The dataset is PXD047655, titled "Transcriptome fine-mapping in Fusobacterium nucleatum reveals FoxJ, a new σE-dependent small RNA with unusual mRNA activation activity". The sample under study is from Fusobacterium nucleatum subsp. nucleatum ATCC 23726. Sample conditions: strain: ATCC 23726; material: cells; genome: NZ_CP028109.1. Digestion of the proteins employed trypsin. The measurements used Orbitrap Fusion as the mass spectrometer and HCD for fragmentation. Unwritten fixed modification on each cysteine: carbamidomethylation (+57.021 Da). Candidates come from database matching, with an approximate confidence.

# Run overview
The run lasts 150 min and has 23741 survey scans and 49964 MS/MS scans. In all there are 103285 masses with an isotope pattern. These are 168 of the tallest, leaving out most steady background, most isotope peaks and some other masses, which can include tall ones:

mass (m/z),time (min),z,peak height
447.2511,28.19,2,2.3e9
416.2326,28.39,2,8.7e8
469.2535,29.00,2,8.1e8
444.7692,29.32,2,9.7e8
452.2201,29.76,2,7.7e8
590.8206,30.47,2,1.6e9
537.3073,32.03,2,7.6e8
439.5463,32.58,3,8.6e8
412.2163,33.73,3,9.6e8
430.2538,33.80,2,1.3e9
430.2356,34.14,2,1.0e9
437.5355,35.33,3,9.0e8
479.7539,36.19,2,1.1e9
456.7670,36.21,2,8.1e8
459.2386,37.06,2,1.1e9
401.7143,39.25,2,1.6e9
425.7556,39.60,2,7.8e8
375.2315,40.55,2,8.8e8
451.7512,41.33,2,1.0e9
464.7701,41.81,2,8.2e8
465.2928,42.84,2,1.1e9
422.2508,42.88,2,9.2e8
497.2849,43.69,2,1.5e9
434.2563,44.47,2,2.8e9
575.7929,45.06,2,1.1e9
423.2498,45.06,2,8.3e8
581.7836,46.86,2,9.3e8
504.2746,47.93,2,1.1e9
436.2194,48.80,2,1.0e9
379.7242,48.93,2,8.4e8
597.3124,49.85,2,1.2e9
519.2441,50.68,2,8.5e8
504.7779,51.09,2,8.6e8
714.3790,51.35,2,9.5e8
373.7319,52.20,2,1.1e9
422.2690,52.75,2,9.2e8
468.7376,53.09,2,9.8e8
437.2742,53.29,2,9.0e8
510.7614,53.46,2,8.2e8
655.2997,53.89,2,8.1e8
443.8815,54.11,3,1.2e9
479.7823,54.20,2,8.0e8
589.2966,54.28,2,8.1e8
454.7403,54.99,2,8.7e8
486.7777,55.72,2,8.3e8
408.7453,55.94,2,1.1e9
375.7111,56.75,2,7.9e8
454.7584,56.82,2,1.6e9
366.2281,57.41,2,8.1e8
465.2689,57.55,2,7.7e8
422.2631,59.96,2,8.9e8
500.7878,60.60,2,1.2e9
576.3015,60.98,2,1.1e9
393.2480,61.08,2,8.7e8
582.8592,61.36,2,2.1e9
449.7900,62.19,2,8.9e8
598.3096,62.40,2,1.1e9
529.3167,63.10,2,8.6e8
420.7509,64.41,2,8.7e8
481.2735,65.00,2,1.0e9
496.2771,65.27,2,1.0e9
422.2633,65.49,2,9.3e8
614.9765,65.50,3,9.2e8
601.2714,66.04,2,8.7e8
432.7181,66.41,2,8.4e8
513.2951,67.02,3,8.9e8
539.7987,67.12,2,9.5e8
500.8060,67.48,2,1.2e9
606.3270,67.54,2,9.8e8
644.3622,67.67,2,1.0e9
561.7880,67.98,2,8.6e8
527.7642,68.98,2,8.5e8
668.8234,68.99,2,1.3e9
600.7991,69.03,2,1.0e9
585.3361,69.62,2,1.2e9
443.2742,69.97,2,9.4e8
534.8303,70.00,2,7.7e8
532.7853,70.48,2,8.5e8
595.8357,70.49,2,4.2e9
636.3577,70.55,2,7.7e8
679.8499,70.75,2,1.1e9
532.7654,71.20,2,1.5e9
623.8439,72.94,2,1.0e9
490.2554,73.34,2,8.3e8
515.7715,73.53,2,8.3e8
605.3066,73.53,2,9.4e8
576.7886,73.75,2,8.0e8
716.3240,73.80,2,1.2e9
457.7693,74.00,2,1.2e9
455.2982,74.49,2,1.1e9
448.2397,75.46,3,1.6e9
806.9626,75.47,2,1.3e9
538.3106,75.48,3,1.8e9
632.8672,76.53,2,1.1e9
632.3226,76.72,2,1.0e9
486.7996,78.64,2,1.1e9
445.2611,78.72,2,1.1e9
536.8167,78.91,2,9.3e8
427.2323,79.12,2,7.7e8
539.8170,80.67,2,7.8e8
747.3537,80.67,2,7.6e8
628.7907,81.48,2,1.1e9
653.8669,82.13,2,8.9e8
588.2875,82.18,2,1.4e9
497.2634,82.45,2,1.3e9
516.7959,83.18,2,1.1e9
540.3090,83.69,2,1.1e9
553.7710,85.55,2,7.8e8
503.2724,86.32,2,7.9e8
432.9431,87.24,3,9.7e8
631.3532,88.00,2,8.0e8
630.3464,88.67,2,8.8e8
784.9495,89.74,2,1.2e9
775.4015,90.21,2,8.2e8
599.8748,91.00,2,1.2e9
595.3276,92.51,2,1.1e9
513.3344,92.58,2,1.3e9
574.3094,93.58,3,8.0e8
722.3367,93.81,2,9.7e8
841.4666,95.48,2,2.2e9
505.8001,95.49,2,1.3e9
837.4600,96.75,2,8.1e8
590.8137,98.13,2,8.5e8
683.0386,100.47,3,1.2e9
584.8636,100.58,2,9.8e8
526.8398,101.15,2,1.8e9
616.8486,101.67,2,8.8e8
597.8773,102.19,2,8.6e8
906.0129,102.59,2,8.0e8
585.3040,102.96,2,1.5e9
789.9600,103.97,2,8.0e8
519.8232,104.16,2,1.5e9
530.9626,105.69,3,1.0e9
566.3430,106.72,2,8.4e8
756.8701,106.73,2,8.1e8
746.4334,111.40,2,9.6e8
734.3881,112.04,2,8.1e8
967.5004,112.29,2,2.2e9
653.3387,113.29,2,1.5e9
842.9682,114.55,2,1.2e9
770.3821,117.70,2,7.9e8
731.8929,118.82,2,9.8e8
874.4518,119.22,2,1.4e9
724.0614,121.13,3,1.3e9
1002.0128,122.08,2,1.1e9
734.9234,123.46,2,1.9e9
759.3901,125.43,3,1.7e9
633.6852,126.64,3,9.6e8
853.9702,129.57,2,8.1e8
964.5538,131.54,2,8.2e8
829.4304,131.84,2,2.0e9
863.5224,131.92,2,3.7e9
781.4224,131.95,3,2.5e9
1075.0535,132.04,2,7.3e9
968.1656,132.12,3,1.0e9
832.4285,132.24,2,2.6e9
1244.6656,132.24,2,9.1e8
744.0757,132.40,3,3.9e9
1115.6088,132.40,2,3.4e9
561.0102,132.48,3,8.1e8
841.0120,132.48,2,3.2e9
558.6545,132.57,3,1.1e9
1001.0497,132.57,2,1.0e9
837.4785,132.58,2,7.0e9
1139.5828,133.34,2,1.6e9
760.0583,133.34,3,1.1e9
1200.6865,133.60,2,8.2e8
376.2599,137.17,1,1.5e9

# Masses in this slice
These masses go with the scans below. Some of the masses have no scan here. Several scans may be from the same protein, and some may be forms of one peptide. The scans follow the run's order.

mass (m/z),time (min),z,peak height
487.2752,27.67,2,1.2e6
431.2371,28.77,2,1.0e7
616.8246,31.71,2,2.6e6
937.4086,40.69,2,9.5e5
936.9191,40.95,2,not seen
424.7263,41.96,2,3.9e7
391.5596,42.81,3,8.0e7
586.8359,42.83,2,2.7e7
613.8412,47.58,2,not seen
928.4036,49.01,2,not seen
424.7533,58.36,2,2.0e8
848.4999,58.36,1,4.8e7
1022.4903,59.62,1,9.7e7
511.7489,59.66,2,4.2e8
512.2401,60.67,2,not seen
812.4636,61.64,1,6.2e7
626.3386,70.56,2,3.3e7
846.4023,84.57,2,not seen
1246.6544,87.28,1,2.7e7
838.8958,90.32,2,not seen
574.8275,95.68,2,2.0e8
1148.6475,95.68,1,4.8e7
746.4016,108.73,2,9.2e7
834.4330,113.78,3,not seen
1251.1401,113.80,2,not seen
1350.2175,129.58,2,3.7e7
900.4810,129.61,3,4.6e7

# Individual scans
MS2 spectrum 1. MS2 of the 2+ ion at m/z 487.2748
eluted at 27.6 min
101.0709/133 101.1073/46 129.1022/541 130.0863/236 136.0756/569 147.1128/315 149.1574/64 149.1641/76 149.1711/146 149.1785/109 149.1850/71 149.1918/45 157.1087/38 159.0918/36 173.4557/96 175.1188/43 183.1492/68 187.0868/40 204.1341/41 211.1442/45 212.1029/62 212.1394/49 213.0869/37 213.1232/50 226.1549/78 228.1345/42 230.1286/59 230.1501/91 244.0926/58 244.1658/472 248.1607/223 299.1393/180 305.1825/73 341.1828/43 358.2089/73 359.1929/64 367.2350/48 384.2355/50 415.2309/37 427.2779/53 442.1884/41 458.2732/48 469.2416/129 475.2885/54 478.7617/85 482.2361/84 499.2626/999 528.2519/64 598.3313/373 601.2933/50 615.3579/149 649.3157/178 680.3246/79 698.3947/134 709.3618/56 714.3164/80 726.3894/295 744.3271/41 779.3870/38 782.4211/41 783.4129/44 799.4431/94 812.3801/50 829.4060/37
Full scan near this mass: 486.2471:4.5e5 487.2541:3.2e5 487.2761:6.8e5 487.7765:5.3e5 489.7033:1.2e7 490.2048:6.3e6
Assigned peaks: 147.1128 y1+ +K, 248.1607 y2+ +T, 475.2885 y4+ +VQ, 384.2355 b3+ +RNL, 499.2626 b4+ +D, 598.3313 b5+ +V, 726.3894 b6+ +Q, 129.1022 y1-H2O+, 130.0863 y1-NH3+, 230.1501 y2-H2O+, 358.2089 y3-H2O+, 359.1929 y3-NH3+, 482.2361 b4-NH3+, 709.3618 b6-NH3+, 698.3947 a6+, 478.7617 precursor-NH3++, 101.0709 Q immonium, 101.1073 K immonium
Suggested sequence: RNLDVQTK (prob. 99%)
Protein: Complement resistance protein TraT (HMPREF0397_0203, D5RAG8)

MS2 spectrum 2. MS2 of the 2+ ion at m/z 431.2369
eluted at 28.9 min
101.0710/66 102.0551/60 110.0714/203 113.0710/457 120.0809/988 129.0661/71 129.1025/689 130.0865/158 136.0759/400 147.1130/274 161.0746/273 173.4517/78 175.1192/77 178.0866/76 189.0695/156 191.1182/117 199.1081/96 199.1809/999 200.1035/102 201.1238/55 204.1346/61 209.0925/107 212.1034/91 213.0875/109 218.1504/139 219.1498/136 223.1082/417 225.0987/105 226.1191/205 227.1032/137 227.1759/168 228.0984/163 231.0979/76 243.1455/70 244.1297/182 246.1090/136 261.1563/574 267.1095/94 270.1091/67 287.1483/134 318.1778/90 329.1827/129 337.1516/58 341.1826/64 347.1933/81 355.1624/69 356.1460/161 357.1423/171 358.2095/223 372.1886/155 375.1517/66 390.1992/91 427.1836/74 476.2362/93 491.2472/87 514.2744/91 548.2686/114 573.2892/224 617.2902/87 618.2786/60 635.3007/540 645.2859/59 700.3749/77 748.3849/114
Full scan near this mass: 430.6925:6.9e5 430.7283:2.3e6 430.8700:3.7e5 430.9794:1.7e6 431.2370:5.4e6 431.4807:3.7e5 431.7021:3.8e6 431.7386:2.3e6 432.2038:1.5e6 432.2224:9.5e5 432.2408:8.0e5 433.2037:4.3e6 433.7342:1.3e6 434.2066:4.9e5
Assigned peaks: 147.1130 y1+ +K, 261.1563 y2+ +N, 390.1992 y3+ +E, 491.2472 y4+ +T, 548.2686 y5+ +G, 635.3007 y6+ +S, 748.3849 y7+ +L, 227.1759 b2+ +LL, 129.1025 y1-H2O+, 130.0865 y1-NH3+, 243.1455 y2-H2O+, 244.1297 y2-NH3+, 372.1886 y3-H2O+, 617.2902 y6-H2O+, 618.2786 y6-NH3+, 199.1809 a2+, 228.0984 int. SGT-H2O, 246.1090 int. SGT, 375.1517 int. SGTE, 102.0551 E immonium
Suggested sequence: LLSGTENK (prob. 99%)
Protein: Glycerol-3-phosphate acyltransferase (plsY, Q8RFY9)

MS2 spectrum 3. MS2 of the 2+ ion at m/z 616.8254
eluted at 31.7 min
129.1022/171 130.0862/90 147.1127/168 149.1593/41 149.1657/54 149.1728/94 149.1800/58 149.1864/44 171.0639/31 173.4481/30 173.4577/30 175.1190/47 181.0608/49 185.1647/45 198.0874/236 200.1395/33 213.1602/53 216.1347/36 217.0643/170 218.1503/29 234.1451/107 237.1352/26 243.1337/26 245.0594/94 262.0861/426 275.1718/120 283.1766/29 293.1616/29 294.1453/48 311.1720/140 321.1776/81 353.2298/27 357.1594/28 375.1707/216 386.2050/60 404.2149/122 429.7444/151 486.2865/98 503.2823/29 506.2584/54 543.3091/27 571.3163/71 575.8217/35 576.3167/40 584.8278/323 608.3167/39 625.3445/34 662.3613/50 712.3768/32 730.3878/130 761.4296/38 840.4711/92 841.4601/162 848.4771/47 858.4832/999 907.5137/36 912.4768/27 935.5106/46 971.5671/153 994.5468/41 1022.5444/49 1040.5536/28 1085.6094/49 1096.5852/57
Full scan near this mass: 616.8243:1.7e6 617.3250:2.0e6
Assigned peaks: 147.1127 y1+ +K, 234.1451 y2+ +S, 321.1776 y3+ +S, 506.2584 y5+ +GQ, 662.3613 y6+ +R, 761.4296 y7+ +V, 858.4832 y8+ +P, 429.7444 y8++, 971.5671 y9+ +L, 486.2865 y9++, 1085.6094 y10+ +N, 543.3091 y10++, 262.0861 b2+ +M[Oxidation]N, 375.1707 b3+ +L, 912.4768 b8+, 129.1022 y1-H2O+, 130.0862 y1-NH3+, 216.1347 y2-H2O+, 840.4711 y8-H2O+, 841.4601 y8-NH3+, 198.0874 b2-CH4SO+, 245.0594 b2-NH3+, 311.1720 b3-CH4SO+, 357.1594 b3-H2O+, 848.4771 b8-CH4SO+, 935.5106 b9-CH4SO+, 1022.5444 b10-CH4SO+, 584.8278 precursor-CH4SO++, 608.3167 precursor-NH3++, 353.2298 int. PVR, 625.3445 int. PVRGQS
Suggested sequence: M[Oxidation]NLPVRGQSSK (prob. 99%)
Protein: Small ribosomal subunit protein uS13 (rpsM, Q8RE41)

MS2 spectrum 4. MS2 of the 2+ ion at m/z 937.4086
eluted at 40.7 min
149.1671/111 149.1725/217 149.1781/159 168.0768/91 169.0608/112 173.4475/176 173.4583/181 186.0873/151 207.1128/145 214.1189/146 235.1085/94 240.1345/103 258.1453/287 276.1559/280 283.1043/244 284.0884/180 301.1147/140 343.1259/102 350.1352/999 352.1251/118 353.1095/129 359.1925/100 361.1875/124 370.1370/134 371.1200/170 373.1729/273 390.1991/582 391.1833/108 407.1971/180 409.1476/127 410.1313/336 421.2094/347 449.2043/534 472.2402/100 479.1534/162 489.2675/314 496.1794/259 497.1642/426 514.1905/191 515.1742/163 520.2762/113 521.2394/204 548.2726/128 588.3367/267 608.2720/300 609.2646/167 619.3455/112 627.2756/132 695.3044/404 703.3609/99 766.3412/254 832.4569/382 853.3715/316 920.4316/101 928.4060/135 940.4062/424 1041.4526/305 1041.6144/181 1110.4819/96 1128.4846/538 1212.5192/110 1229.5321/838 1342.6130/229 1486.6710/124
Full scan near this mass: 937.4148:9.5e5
Assigned peaks: 276.1559 y2+ +EK, 407.1971 y3+ +M, 521.2394 y4+ +N, 608.2720 y5+ +S, 695.3044 y6+ +S, 766.3412 y7+ +A, 853.3715 y8+ +S, 940.4062 y9+ +S, 1041.4526 y10+ +T, 1128.4846 y11+ +S, 1229.5321 y12+ +T, 1342.6130 y13+ +I, 1486.6710 y15+ +GS, 186.0873 b2+ +QG, 301.1147 b3+ +N[Deamidated], 258.1453 y2-H2O+, 1110.4819 y11-H2O+, 168.0768 b2-H2O+, 169.0608 b2-NH3+, 283.1043 b3-H2O+, 284.0884 b3-NH3+, 370.1370 b4-H2O+, 371.1200 b4-NH3+, 514.1905 b6-H2O+, 515.1742 b6-NH3+, 627.2756 b7-H2O+, 928.4060 precursor-H2O++, 359.1925 int. GSIT
Suggested sequence: QGN[Deamidated]SGSITSTSSASSNMEK (prob. 98%)
Protein: Complement resistance protein TraT (HMPREF0397_0203, D5RAG8)

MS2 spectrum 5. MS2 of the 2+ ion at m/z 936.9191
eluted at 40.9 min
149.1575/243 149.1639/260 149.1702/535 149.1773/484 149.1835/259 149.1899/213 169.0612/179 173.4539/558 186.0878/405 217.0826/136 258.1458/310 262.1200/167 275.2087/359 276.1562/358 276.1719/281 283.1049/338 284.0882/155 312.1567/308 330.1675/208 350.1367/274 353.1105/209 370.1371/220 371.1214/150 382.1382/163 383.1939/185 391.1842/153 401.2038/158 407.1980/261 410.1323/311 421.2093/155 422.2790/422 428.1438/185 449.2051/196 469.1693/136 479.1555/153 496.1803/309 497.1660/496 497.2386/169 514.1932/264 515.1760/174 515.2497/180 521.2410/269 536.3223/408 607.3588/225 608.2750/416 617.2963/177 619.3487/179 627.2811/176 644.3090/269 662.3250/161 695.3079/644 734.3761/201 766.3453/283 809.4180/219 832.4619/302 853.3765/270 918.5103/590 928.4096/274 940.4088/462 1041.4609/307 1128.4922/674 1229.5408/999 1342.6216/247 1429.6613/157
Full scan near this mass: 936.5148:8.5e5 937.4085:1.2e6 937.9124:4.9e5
Relative to scan 4, this peptide measures about 0.98 Da lighter. The peaks in common include scan 4's y6+, y7+, y8+, y9+, y10+, y11+, y12+ and y13+.
Assigned peaks: 276.1562 y2+ +EK, 407.1980 y3+ +M, 521.2410 y4+ +N, 608.2750 y5+ +S, 695.3079 y6+ +S, 766.3453 y7+ +A, 853.3765 y8+ +S, 940.4088 y9+ +S, 1041.4609 y10+ +T, 1128.4922 y11+ +S, 1229.5408 y12+ +T, 1342.6216 y13+ +I, 1429.6613 y14+ +S, 186.0878 b2+ +QG, 644.3090 b7+, 258.1458 y2-H2O+, 169.0612 b2-NH3+, 283.1049 b3-NH3+, 370.1371 b4-NH3+, 514.1932 b6-NH3+, 627.2811 b7-NH3+, 928.4096 precursor-NH3++
Suggested sequence: QGNSGSITSTSSASSNMEK (prob. 99%)
Protein: Complement resistance protein TraT (HMPREF0397_0203, D5RAG8)

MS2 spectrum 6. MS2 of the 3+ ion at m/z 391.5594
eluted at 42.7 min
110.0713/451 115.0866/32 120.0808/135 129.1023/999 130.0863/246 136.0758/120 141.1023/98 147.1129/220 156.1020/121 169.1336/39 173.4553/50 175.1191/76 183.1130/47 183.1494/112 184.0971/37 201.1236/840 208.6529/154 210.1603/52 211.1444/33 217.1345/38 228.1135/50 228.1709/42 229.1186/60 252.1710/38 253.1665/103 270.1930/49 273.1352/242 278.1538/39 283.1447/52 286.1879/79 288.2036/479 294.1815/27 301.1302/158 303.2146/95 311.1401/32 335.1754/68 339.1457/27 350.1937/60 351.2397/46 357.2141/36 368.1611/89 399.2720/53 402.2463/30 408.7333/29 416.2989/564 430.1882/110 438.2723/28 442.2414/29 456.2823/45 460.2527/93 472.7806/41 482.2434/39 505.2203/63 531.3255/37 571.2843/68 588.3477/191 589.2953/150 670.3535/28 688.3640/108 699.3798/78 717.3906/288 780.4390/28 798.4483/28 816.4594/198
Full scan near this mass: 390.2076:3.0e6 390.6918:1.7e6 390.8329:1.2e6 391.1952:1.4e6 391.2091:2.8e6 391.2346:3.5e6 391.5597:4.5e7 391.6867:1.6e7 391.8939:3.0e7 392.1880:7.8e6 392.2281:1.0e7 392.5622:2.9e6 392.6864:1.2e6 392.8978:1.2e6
Assigned peaks: 147.1129 y1+ +K, 303.2146 y2+ +R, 416.2989 y3+ +L, 208.6529 y3++, 531.3255 y4+ +D, 588.3477 y5+ +G, 717.3906 y6+ +E, 816.4594 y7+ +V, 408.7333 y7++, 472.7806 y8++ +K, 229.1186 b2+ +DI, 357.2141 b3+ +K, 456.2823 b4+ +V, 129.1023 y1-H2O+, 130.0863 y1-NH3+, 286.1879 y2-NH3+, 399.2720 y3-NH3+, 699.3798 y6-H2O+, 350.1937 y6-H2O++, 798.4483 y7-H2O+, 438.2723 b4-H2O+, 201.1236 a2+, 228.1709 int. KV, 270.1930 int. LR, 442.2414 int. GDLR
Suggested sequence: DIKVEGDLRK (prob. 99%)
Protein: Small ribosomal subunit protein uS13 (rpsM, Q8RE41)

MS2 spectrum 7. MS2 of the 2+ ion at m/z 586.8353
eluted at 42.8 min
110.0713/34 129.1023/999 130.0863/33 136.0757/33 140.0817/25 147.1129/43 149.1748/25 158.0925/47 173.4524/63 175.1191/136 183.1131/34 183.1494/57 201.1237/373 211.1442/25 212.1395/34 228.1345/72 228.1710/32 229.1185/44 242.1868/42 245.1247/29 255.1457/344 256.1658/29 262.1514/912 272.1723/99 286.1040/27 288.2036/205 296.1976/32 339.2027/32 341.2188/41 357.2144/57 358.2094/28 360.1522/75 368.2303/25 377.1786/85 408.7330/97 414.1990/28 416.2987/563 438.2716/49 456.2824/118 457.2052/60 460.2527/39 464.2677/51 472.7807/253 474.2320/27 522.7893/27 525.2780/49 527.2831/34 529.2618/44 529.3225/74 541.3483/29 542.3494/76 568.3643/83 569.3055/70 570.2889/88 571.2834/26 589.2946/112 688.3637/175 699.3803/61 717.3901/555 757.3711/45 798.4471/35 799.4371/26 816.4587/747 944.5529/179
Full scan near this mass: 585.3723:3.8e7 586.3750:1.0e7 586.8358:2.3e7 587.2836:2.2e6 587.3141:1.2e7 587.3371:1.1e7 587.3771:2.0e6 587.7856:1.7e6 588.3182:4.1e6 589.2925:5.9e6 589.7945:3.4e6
Same neutral mass as scan 6, in a different charge state and at about the same time. The peaks in common include scan 6's b3+, b4+, y1+, y3+, y6+, y7+, y7++ and y8++.
Assigned peaks: 147.1129 y1+ +K, 416.2987 y3+ +LR, 717.3901 y6+ +EGD, 816.4587 y7+ +V, 408.7330 y7++, 944.5529 y8+ +K, 472.7807 y8++, 529.3225 y9++ +I, 229.1185 b2+ +DI, 357.2144 b3+ +K, 456.2824 b4+ +V, 757.3711 b7+ +EGD, 129.1023 y1-H2O+, 130.0863 y1-NH3+, 699.3803 y6-H2O+, 798.4471 y7-H2O+, 799.4371 y7-NH3+, 464.2677 y8-NH3++, 339.2027 b3-H2O+, 438.2716 b4-H2O+, 201.1237 a2+, 228.1710 int. KV, 242.1868 int. IK
Suggested sequence: DIKVEGDLRK (prob. 99%)
Protein: Small ribosomal subunit protein uS13 (rpsM, Q8RE41)

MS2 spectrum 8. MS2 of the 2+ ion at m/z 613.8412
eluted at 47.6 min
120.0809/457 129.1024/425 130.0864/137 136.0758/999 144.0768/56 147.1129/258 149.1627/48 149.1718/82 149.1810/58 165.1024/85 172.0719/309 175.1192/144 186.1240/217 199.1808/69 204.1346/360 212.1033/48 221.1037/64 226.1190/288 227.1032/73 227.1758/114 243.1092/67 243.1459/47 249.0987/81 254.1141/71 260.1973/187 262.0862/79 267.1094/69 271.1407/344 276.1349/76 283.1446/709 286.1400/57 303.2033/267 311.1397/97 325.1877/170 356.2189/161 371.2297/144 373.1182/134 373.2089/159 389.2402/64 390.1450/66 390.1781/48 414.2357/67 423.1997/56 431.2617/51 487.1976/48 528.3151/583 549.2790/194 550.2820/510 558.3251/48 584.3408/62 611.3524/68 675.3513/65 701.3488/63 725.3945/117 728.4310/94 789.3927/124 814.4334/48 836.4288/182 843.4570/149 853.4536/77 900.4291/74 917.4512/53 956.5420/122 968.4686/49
Assigned peaks: 147.1129 y1+ +K, 373.2089 y3+ +PE, 558.3251 y5+ +GK, 728.4310 y7+ +GI, 843.4570 y8+ +N[Deamidated], 956.5420 y9+ +L, 172.0719 b2+ +NG, 271.1407 b3+ +V, 129.1024 y1-H2O+, 130.0864 y1-NH3+, 254.1141 b3-NH3+, 144.0768 a2+, 243.1459 a3+, 286.1400 int. LN[Deamidated]G
Suggested sequence: NGVLN[Deamidated]GIGKPEK (prob. 99%)
Protein: Putative mRNA interferase YoeB (HMPREF0397_0683, D5RBU8)

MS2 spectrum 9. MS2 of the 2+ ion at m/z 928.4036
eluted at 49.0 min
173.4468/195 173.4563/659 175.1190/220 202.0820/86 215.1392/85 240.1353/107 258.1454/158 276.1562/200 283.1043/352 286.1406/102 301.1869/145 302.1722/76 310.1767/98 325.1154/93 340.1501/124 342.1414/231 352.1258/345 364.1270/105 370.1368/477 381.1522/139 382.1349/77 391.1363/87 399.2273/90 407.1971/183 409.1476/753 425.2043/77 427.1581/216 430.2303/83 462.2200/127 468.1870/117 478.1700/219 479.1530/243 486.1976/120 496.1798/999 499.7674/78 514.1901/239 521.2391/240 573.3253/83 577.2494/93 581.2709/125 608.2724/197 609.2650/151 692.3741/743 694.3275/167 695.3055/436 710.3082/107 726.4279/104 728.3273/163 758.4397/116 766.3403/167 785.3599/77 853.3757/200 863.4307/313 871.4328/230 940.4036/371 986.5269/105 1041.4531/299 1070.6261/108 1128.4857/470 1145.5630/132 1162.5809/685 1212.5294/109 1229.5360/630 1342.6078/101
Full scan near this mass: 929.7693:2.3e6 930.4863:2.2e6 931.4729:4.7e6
Against scan 5, the neutral mass is about 17.03 Da lighter. Shared peaks include that scan's y6+, y7+, y8+, y9+, y10+, y11+, y12+ and y13+.
Assigned peaks: 276.1562 y2+ +EK, 407.1971 y3+ +M, 521.2391 y4+ +N, 608.2724 y5+ +S, 695.3055 y6+ +S, 766.3403 y7+ +A, 853.3757 y8+ +S, 940.4036 y9+ +S, 1041.4531 y10+ +T, 1128.4857 y11+ +S, 1229.5360 y12+ +T, 1342.6078 y13+ +I, 283.1043 b3+ +[Gln->pyro-Glu]-QGN, 370.1368 b4+ +S, 427.1581 b5+ +G, 514.1901 b6+ +S, 728.3273 b8+ +IT, 258.1454 y2-H2O+, 352.1258 b4-H2O+, 409.1476 b5-H2O+, 496.1798 b6-H2O+, 609.2650 b7-H2O+, 710.3082 b8-H2O+, 342.1414 a4+, 486.1976 a6+, 202.0820 int. NS, 215.1392 int. IT, 302.1722 int. SIT
Suggested sequence: [Gln->pyro-Glu]-QGNSGSITSTSSASSNMEK (prob. 99%)
Protein: Complement resistance protein TraT (HMPREF0397_0203, D5RAG8)

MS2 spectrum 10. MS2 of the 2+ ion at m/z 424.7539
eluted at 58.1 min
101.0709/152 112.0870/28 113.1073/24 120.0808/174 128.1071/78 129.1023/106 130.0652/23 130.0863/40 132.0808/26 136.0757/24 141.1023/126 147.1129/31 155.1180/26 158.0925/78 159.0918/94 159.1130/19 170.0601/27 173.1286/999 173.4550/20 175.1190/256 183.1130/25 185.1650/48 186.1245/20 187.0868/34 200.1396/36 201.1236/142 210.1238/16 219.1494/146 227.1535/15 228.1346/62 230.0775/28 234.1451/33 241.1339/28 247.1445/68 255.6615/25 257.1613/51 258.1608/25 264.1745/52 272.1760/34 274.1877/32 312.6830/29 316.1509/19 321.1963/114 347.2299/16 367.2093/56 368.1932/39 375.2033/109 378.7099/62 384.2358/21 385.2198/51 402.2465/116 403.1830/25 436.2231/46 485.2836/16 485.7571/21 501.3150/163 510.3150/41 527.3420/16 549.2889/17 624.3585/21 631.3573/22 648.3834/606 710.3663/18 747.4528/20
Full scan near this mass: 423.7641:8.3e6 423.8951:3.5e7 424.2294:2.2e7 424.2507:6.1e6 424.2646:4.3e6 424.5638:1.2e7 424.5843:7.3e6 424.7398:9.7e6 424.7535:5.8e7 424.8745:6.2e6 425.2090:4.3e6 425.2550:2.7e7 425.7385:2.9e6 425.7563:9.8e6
Assigned peaks: 175.1190 y1+ +R, 274.1877 y2+ +V, 402.2465 y3+ +Q, 501.3150 y4+ +V, 648.3834 y5+ +F, 747.4528 y6+ +V, 201.1236 b2+ +TV, 158.0925 y1-NH3+, 257.1613 y2-NH3+, 384.2358 y3-H2O+, 385.2198 y3-NH3+, 631.3573 y5-NH3+, 183.1130 b2-H2O+, 173.1286 a2+, 200.1396 int. VQ-CO, 219.1494 int. VF-CO, 228.1346 int. VQ, 247.1445 int. VF, 375.2033 int. FVQ, 101.0709 Q immonium, 112.0870 R-NH3 immonium, 120.0808 F immonium
Suggested sequence: TVFVQVR (prob. 99%)
Protein: Complement resistance protein TraT (HMPREF0397_0203, D5RAG8)

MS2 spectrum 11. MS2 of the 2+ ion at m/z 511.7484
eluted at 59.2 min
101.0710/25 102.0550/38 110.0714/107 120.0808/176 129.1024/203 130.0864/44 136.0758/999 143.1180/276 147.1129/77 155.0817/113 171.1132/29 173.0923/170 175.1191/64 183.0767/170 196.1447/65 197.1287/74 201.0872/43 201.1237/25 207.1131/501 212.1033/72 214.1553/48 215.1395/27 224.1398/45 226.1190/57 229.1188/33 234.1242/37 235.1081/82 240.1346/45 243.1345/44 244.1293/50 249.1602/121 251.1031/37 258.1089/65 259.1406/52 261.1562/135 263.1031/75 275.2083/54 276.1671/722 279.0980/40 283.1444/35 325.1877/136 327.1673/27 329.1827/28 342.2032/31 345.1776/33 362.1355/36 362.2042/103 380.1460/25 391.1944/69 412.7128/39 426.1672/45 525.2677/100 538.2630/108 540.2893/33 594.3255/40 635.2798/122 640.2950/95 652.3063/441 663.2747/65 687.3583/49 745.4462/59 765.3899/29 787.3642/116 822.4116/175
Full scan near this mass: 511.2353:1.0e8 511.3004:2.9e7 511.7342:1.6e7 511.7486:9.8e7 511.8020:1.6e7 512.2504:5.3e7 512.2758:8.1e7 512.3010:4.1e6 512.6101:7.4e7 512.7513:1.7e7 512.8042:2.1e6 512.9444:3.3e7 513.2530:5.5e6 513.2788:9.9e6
Assigned peaks: 175.1191 y1+ +R, 276.1671 y2+ +T, 391.1944 y3+ +D, 538.2630 y4+ +F, 652.3063 y5+ +N, 765.3899 y6+ +I, 822.4116 y7+ +G, 201.0872 b2+ +EA, 258.1089 b3+ +G, 259.1406 y2-NH3+, 635.2798 y5-NH3+, 183.0767 b2-H2O+, 102.0550 a1+, 173.0923 a2+, 120.0808 F immonium
Suggested sequence: EAGINFDTR (prob. 99%)
Protein: Small ribosomal subunit protein uS13 (rpsM, Q8RE41)
Likely co-fragmented peptide: AYFDYTNK, charge 2, m/z 511.24; its peaks: 147.1129 y1+, 235.1081 b2+, 261.1562 y2+, 362.2042 y3+, 525.2677 y4+, 640.2950 y5+, 787.3642 y6+

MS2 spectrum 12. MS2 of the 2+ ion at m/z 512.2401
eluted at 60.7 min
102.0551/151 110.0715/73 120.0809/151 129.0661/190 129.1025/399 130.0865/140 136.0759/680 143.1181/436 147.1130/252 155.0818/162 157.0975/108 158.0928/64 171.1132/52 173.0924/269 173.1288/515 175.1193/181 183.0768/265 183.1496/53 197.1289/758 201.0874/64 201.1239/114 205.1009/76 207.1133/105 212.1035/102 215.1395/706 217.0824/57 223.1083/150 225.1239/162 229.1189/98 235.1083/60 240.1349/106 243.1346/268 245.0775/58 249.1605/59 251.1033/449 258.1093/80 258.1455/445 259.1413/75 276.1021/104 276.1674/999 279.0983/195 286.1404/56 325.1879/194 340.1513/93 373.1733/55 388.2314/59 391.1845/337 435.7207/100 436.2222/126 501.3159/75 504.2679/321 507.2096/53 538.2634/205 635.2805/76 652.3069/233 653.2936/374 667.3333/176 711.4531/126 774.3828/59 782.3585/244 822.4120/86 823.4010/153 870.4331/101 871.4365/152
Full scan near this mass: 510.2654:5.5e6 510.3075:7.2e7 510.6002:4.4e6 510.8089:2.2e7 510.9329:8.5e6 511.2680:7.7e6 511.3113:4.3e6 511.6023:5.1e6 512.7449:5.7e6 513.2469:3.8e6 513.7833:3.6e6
Relative to scan 11, this peptide measures about 0.98 Da heavier. Recurring here: that scan's b2+, b3+, y1+, y2+ and y4+. Moved by the same mass: scan 11's y5+ to 653.2936, y7+ to 823.4010.
Assigned peaks: 175.1193 y1+ +R, 276.1674 y2+ +T, 538.2634 y4+ +FD, 653.2936 y5+ +N[Deamidated], 823.4010 y7+ +GI, 201.0874 b2+ +EA, 258.1093 b3+ +G, 158.0928 y1-NH3+, 259.1413 y2-NH3+, 635.2805 y5-H2O+, 183.0768 b2-H2O+, 102.0551 a1+, 173.0924 a2+, 286.1404 int. GIN[Deamidated], 120.0809 F immonium
Suggested sequence: EAGIN[Deamidated]FDTR (prob. 95%)
Protein: Small ribosomal subunit protein uS13 (rpsM, Q8RE41)

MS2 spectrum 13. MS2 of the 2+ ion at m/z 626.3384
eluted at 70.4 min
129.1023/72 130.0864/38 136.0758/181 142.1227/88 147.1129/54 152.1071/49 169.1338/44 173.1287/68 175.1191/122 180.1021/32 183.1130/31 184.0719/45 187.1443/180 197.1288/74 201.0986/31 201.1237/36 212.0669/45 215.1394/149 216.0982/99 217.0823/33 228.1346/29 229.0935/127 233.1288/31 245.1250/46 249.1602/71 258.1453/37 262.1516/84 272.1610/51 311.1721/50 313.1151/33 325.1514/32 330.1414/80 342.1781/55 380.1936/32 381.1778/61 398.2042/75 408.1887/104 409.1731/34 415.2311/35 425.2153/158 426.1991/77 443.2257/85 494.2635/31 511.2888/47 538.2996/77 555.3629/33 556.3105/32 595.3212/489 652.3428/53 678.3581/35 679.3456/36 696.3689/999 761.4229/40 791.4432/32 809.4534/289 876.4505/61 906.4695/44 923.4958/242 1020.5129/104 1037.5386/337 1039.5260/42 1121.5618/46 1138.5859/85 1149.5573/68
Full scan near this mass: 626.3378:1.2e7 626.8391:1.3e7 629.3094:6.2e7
Assigned peaks: 175.1191 y1+ +R, 262.1516 y2+ +S, 425.2153 y3+ +Y, 538.2996 y4+ +L, 595.3212 y5+ +G, 696.3689 y6+ +T, 809.4534 y7+ +L, 923.4958 y8+ +N, 1037.5386 y9+ +N, 1138.5859 y10+ +T, 215.1394 b2+ +LT, 443.2257 b4+ +NN, 556.3105 b5+ +L, 245.1250 y2-NH3+, 408.1887 y3-NH3+, 678.3581 y6-H2O+, 679.3456 y6-NH3+, 791.4432 y7-H2O+, 906.4695 y8-NH3+, 1020.5129 y9-NH3+, 1121.5618 y10-NH3+, 197.1288 b2-H2O+, 311.1721 b3-H2O+, 426.1991 b4-NH3+, 187.1443 a2+, 415.2311 a4+, 201.0986 int. NN-CO, 216.0982 int. TN, 228.1346 int. NL, 229.0935 int. NN, 272.1610 int. LTG, 330.1414 int. TNN, 342.1781 int. NNL, 136.0758 Y immonium
Suggested sequence: LTNNLTGLYSR (prob. 99%)
Protein: Putative mRNA interferase YoeB (HMPREF0397_0683, D5RBU8)

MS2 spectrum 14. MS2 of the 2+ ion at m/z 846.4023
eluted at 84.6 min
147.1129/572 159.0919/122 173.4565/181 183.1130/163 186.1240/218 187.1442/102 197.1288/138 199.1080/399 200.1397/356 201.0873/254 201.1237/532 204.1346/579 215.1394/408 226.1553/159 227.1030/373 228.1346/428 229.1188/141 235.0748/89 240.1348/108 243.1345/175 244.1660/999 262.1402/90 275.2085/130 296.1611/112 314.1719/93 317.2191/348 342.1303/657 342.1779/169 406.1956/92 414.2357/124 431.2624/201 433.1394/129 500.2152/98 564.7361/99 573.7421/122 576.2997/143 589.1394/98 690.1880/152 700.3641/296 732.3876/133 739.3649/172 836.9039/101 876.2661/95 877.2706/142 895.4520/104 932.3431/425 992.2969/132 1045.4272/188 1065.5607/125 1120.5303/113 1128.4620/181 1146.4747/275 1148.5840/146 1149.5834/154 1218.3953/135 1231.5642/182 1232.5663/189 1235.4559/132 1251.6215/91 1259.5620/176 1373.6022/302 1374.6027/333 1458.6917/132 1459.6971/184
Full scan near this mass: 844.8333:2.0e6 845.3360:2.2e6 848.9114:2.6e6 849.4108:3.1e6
Assigned peaks: 147.1129 y1+ +K, 700.3641 y7+, 235.0748 b2+ +M[Oxidation]S, 1231.5642 b11+, 342.1779 y7-NH3++, 406.1956 y8-H2O++, 433.1394 b4-H2O+, 159.0919 W immonium, 1232.5663 b11+ isotope
Suggested sequence: M[Oxidation]SDTIWLEPAAANEK (prob. 55%); else none of these (prob. 45%)
Protein: Complement resistance protein TraT (HMPREF0397_0203, D5RAG8), if the peptide is right

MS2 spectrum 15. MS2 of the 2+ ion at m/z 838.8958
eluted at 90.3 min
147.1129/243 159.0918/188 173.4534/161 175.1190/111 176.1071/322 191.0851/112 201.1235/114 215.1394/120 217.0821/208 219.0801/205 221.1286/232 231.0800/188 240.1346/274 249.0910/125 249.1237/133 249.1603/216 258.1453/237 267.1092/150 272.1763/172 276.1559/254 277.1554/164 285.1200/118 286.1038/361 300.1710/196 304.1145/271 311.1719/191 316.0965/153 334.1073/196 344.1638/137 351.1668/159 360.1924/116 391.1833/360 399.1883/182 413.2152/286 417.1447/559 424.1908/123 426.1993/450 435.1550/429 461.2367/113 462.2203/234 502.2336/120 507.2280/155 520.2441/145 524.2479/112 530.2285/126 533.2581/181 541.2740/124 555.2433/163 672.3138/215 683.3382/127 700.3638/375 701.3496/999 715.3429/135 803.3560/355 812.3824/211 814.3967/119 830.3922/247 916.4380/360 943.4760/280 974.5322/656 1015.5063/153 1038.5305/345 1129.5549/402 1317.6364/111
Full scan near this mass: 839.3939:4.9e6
Assigned peaks: 147.1129 y1+ +K, 276.1559 y2+ +E, 391.1833 y3+ +N[Deamidated], 462.2203 y4+ +A, 533.2581 y5+ +A, 701.3496 y7+ +PA, 830.3922 y8+ +E, 943.4760 y9+ +L, 1129.5549 y10+ +W, 219.0801 b2+ +MS, 334.1073 b3+ +D, 435.1550 b4+ +T, 258.1453 y2-H2O+, 683.3382 y7-H2O+, 812.3824 y8-H2O+, 316.0965 b3-H2O+, 417.1447 b4-H2O+, 530.2285 b5-H2O+, 191.0851 a2+, 240.1346 int. PAA, 286.1038 int. SDT-H2O, 304.1145 int. SDT, 311.1719 int. PAAA, 426.1993 int. PAAAN[Deamidated], 555.2433 int. PAAAN[Deamidated]E, 159.0918 W immonium
Suggested sequence: MSDTIWLEPAAAN[Deamidated]EK (prob. 99%)
Protein: Complement resistance protein TraT (HMPREF0397_0203, D5RAG8)

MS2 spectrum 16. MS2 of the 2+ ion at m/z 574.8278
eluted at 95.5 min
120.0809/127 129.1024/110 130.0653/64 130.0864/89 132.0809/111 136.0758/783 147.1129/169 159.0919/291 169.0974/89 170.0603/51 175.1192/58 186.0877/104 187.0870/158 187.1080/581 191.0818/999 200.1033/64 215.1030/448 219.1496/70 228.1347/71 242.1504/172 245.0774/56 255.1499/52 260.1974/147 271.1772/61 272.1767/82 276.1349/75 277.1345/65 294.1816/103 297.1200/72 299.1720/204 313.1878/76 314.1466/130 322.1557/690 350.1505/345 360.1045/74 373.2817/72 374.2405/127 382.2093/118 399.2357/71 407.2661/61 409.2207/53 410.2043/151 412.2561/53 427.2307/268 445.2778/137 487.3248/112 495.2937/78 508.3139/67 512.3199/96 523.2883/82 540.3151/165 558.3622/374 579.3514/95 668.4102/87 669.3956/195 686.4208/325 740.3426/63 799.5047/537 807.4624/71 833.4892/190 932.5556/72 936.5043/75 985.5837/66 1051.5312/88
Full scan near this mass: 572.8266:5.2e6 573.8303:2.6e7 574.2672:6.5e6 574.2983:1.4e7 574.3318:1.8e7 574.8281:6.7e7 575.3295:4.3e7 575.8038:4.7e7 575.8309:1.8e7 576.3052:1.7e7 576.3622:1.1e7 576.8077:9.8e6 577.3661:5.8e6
Assigned peaks: 147.1129 y1+ +K, 260.1974 y2+ +L, 373.2817 y3+ +I, 487.3248 y4+ +N, 558.3622 y5+ +A, 686.4208 y6+ +Q, 799.5047 y7+ +L, 985.5837 y8+ +W, 350.1505 b2+ +YW, 129.1024 y1-H2O+, 130.0864 y1-NH3+, 669.3956 y6-NH3+, 322.1557 a2+, 299.1720 int. ANI, 313.1878 int. LQA, 314.1466 int. QAN, 412.2561 int. ANIL, 427.2307 int. LQAN, 136.0758 Y immonium, 159.0919 W immonium
Suggested sequence: YWLQANILK (prob. 99%)
Protein: Complement resistance protein TraT (HMPREF0397_0203, D5RAG8)
Likely co-fragmented peptide: VDEDIATLFK, charge 2, m/z 575.80; its peaks: 215.1030 b2+, 294.1816 y2+, 407.2661 y3+, 508.3139 y4+, 579.3514 y5+, 807.4624 y7+, 936.5043 y8+, 1051.5312 y9+

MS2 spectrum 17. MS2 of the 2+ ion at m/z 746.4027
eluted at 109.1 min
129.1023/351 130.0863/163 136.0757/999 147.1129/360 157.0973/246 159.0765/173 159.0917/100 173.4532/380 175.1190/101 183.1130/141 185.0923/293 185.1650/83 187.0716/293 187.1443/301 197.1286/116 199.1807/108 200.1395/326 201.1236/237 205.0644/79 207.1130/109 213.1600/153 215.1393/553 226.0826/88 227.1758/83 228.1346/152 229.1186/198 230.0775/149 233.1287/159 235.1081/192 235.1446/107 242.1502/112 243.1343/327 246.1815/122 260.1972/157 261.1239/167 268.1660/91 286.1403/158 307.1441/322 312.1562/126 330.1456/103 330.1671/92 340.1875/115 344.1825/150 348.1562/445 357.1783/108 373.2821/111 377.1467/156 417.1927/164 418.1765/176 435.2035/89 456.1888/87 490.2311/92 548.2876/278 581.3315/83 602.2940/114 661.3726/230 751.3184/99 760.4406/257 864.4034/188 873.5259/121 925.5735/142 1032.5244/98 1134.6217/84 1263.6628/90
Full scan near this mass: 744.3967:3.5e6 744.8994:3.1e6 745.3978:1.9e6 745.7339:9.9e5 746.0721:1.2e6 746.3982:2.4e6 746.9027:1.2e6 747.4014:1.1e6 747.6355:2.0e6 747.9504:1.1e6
Assigned peaks: 147.1129 y1+ +K, 307.1441 y2+ +C, 435.2035 y3+ +Q, 548.2876 y4+ +L, 661.3726 y5+ +I, 760.4406 y6+ +V, 873.5259 y7+ +I, 243.1343 b2+ +LE, 357.1783 b3+ +N, 129.1023 y1-H2O+, 130.0863 y1-NH3+, 417.1927 y3-H2O+, 418.1765 y3-NH3+, 215.1393 a2+, 377.1467 int. NDF, 490.2311 int. NDFI
Suggested sequence: LENDFIVILQCK (prob. 90%)
Protein: Putative mRNA interferase YoeB (HMPREF0397_0683, D5RBU8)

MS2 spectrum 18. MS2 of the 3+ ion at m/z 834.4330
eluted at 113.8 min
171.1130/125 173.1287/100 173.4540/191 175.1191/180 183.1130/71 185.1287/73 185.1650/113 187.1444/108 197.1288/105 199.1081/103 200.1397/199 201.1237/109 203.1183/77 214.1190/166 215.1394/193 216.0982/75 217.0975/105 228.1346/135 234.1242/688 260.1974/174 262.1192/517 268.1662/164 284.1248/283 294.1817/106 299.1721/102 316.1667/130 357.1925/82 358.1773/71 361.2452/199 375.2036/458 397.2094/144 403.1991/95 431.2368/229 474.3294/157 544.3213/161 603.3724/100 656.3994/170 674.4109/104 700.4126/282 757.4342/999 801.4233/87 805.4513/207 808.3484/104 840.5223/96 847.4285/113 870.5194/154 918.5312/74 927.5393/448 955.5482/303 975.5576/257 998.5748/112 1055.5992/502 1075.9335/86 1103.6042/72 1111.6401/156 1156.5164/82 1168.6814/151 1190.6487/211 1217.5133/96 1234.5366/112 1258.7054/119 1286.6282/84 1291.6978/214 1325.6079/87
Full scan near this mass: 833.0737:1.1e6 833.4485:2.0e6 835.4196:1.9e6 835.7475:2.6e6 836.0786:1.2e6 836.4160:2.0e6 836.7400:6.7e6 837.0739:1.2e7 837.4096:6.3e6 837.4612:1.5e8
Assigned peaks: 175.1191 y1+ +R, 431.2368 y4+ +GAQ, 544.3213 y5+ +L, 700.4126 y7+ +GV, 757.4342 y8+ +G, 870.5194 y9+ +I, 927.5393 y10+ +G, 998.5748 y11+ +A, 1055.5992 y12+ +G, 1168.6814 y13+ +L, 214.1190 b2+ +VN, 1234.5366 b12+, 357.1925 y3-NH3+, 1217.5133 b12-NH3+, 228.1346 int. GIG, 299.1721 int. LGAG
Suggested sequence: VNLDSNNGFSDAVLGAGIGGVLGAQR (prob. 90%)
Protein: Complement resistance protein TraT (HMPREF0397_0203, D5RAG8)
Likely co-fragmented peptide: NFLTSQGIMAEITIK, charge 2, m/z 833.45; its peaks: 260.1974 y2+, 262.1192 b2+, 361.2452 y3+, 375.2036 b3+, 474.3294 y4+, 603.3724 y5+, 674.4109 y6+, 805.4513 y7+, 918.5312 y8+, 975.5576 y9+, 1190.6487 y11+, 1291.6978 y12+

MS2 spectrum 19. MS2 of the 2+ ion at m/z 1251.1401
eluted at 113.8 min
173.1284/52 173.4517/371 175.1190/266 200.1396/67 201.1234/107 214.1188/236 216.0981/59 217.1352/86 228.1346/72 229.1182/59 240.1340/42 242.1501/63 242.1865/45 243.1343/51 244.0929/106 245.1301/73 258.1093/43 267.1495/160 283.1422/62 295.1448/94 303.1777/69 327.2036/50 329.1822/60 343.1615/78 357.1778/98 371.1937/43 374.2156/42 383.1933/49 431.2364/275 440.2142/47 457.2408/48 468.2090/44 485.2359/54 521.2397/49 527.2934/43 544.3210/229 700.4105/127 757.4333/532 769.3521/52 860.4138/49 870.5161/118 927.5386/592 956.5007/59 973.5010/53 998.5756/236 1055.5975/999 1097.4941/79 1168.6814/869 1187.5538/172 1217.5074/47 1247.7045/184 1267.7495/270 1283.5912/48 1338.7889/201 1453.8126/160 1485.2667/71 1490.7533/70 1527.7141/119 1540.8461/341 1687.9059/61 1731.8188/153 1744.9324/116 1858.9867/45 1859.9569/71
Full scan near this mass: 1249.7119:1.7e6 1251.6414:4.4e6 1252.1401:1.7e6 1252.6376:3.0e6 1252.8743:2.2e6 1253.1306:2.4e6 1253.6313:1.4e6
The same neutral mass as scan 18, in a different charge state and at about the same time. Shared peaks include that scan's y5+, y7+, y8+, y9+, y10+, y11+, y12+ and y13+.
Assigned peaks: 175.1190 y1+ +R, 303.1777 y2+ +Q, 374.2156 y3+ +A, 431.2364 y4+ +G, 544.3210 y5+ +L, 700.4105 y7+ +GV, 757.4333 y8+ +G, 870.5161 y9+ +I, 927.5386 y10+ +G, 998.5756 y11+ +A, 1055.5975 y12+ +G, 1168.6814 y13+ +L, 1267.7495 y14+ +V, 1338.7889 y15+ +A, 1453.8126 y16+ +D, 1540.8461 y17+ +S, 1687.9059 y18+ +F, 1744.9324 y19+ +G, 1858.9867 y20+ +N, 214.1188 b2+ +VN, 327.2036 b3+ +L, 527.2934 y5-NH3+, 1217.5074 b12-NH3+, 200.1396 int. NL-CO, 201.1234 int. LD-CO, 228.1346 int. NL, 229.1182 int. LD, 242.1501 int. LGA, 343.1615 int. NLD
Suggested sequence: VNLDSNNGFSDAVLGAGIGGVLGAQR (prob. 99%)
Protein: Complement resistance protein TraT (HMPREF0397_0203, D5RAG8)

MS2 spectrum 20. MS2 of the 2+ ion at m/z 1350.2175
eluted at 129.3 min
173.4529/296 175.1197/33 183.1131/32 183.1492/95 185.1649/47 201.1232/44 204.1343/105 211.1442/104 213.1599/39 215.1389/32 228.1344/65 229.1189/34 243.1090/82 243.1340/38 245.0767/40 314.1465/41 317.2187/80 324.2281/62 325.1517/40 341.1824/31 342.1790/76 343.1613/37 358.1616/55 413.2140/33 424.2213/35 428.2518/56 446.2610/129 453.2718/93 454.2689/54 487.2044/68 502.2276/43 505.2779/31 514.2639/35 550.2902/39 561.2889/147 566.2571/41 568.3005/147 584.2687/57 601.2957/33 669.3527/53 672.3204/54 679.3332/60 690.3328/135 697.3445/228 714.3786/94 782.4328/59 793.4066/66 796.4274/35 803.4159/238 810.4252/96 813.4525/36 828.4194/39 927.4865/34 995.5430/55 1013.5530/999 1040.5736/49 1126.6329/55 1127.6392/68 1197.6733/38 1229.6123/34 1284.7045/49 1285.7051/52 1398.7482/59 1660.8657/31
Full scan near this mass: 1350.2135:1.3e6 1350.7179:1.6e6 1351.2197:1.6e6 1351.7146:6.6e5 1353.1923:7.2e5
Assigned peaks: 204.1343 y2+ +GK, 317.2187 y3+ +L, 446.2610 y4+ +E, 561.2889 y5+ +D, 690.3328 y6+ +E, 803.4159 y7+ +L, 1013.5530 y9+ +PI, 1126.6329 y10+ +I, 1197.6733 y11+ +A, 1284.7045 y12+ +S, 1398.7482 y13+ +N, 213.1599 b2+ +VL, 714.3786 b7+, 813.4525 b8+ +V, 927.4865 b9+ +N, 1040.5736 b10+ +L, 428.2518 y4-H2O+, 672.3204 y6-H2O+, 995.5430 y9-H2O+, 454.2689 b5-H2O+, 796.4274 b8-NH3+, 185.1649 a2+, 183.1131 int. LS-H2O, 183.1492 int. IP-CO, 201.1232 int. LS, 211.1442 int. IP, 215.1389 int. LE-CO, 228.1344 int. QV, 243.1090 int. NQ, 243.1340 int. LE, 245.0767 int. ED, 314.1465 int. ANQ, 324.2281 int. IPI, 342.1790 int. NQV, 358.1616 int. LED, 413.2140 int. ANQV, 453.2718 int. PILE, 487.2044 int. LEDE, 568.3005 int. PILED, 697.3445 int. PILEDE, 1127.6392 y10+ isotope, 1285.7051 y12+ isotope
Suggested sequence: VLSTANQVNLNFNSAIPILEDELGK (prob. 85%); else VLSTANQVNLNFNSAIPLLEDELGK (prob. 10%)
The sequence fits with Ile and with Leu.
Protein: Complement resistance protein TraT (HMPREF0397_0203, D5RAG8)

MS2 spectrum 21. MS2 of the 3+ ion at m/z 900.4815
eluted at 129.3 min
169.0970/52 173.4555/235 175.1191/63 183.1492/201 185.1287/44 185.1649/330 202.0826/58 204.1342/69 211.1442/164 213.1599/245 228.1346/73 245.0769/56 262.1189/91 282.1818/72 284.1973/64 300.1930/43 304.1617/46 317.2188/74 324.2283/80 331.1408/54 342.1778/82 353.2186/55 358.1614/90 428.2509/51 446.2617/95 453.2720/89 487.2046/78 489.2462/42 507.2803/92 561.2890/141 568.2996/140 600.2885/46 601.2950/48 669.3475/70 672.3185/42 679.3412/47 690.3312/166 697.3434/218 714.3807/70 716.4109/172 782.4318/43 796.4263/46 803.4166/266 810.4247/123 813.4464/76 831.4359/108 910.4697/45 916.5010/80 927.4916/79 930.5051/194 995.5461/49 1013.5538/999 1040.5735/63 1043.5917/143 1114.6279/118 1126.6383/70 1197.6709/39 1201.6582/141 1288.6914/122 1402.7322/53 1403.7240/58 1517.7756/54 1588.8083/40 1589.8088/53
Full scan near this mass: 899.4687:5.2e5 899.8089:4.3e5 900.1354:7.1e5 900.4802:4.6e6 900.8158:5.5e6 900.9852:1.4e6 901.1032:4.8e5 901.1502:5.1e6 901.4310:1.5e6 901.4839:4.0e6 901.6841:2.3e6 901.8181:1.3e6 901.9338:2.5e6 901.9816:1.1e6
The same neutral mass as scan 20, at another charge and at about the same time. Shared peaks include that scan's y3+, y4+, y5+, y6+, y7+, y9+, y10+ and y11+.
Assigned peaks: 204.1342 y2+ +GK, 317.2188 y3+ +L, 446.2617 y4+ +E, 561.2890 y5+ +D, 690.3312 y6+ +E, 803.4166 y7+ +L, 916.5010 y8+ +I, 1013.5538 y9+ +P, 507.2803 y9++, 1126.6383 y10+ +I, 1197.6709 y11+ +A, 213.1599 b2+ +VL, 300.1930 b3+ +S, 714.3807 b7+, 813.4464 b8+ +V, 927.4916 b9+ +N, 1040.5735 b10+ +L, 428.2509 y4-H2O+, 672.3185 y6-H2O+, 995.5461 y9-H2O+, 282.1818 b3-H2O+, 796.4263 b8-NH3+, 910.4697 b9-NH3+, 185.1649 a2+, 183.1492 int. IP-CO, 185.1287 int. AI, 202.0826 int. NS, 211.1442 int. IP, 228.1346 int. QV, 245.0769 int. ED, 262.1189 int. NF, 324.2283 int. IPI, 342.1778 int. NQV, 358.1614 int. LED, 453.2720 int. PILE, 487.2046 int. LEDE, 489.2462 int. NLNF, 568.2996 int. PILED, 697.3434 int. PILEDE
Suggested sequence: VLSTANQVNLNFNSAIPILEDELGK (prob. 85%); else VLSTANQVNLNFNSAIPLLEDELGK (prob. 10%)
The sequence fits with Ile and with Leu.
Protein: Complement resistance protein TraT (HMPREF0397_0203, D5RAG8)

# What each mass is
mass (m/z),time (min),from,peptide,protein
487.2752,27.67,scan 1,RNLDVQTK,Complement resistance protein TraT (D5RAG8)
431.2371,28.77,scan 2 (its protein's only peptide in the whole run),LLSGTENK,plsY (rests on one peptide)
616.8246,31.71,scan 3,M[Oxidation]NLPVRGQSSK,rpsM
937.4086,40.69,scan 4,QGN[Deamidated]SGSITSTSSASSNMEK,Complement resistance protein TraT (D5RAG8)
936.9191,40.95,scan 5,QGNSGSITSTSSASSNMEK,Complement resistance protein TraT (D5RAG8)
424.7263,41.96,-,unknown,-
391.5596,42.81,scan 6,DIKVEGDLRK,rpsM
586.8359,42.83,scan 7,DIKVEGDLRK,rpsM
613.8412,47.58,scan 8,NGVLN[Deamidated]GIGKPEK,Putative mRNA interferase YoeB (D5RBU8)
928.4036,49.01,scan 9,[Gln->pyro-Glu]-QGNSGSITSTSSASSNMEK,Complement resistance protein TraT (D5RAG8)
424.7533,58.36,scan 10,TVFVQVR,Complement resistance protein TraT (D5RAG8)
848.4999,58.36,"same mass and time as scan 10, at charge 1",TVFVQVR,Complement resistance protein TraT (D5RAG8)
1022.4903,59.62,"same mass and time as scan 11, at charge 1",EAGINFDTR,rpsM
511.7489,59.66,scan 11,EAGINFDTR,rpsM
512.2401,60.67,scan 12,EAGIN[Deamidated]FDTR,rpsM
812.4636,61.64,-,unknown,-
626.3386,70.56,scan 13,LTNNLTGLYSR,Putative mRNA interferase YoeB (D5RBU8)
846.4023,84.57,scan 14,M[Oxidation]SDTIWLEPAAANEK (uncertain),"Complement resistance protein TraT (D5RAG8), if the peptide is right"
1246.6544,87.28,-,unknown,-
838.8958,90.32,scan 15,MSDTIWLEPAAAN[Deamidated]EK,Complement resistance protein TraT (D5RAG8)
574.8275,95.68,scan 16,YWLQANILK,Complement resistance protein TraT (D5RAG8)
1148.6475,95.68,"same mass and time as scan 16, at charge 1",YWLQANILK,Complement resistance protein TraT (D5RAG8)
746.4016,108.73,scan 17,LENDFIVILQCK,Putative mRNA interferase YoeB (D5RBU8)
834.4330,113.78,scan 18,VNLDSNNGFSDAVLGAGIGGVLGAQR,Complement resistance protein TraT (D5RAG8)
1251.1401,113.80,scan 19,VNLDSNNGFSDAVLGAGIGGVLGAQR,Complement resistance protein TraT (D5RAG8)
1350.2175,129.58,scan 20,VLSTANQVNLNFNSAIPILEDELGK,Complement resistance protein TraT (D5RAG8)
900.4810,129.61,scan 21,VLSTANQVNLNFNSAIPILEDELGK,Complement resistance protein TraT (D5RAG8)

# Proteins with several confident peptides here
- Scans 1, 4, 5, 9, 10, 15, 16, 18, 19, 20 and 21: 7 peptides of Complement resistance protein TraT (HMPREF0397_0203, D5RAG8). These scans cover residues 31-60, 93-101, 105-130, 186-204 and 209-233 of its 239 residues. Scan 14 may belong here too.
- Scans 3, 6, 7, 11 and 12: 3 peptides of Small ribosomal subunit protein uS13 (rpsM, Q8RE41). These scans cover residues 36-44, 62-71 and 93-103 of its 118 residues.
- Scans 8, 13 and 17: 3 peptides of Putative mRNA interferase YoeB (HMPREF0397_0683, D5RBU8). These scans cover residues 37-59 and 71-82 of its 88 residues.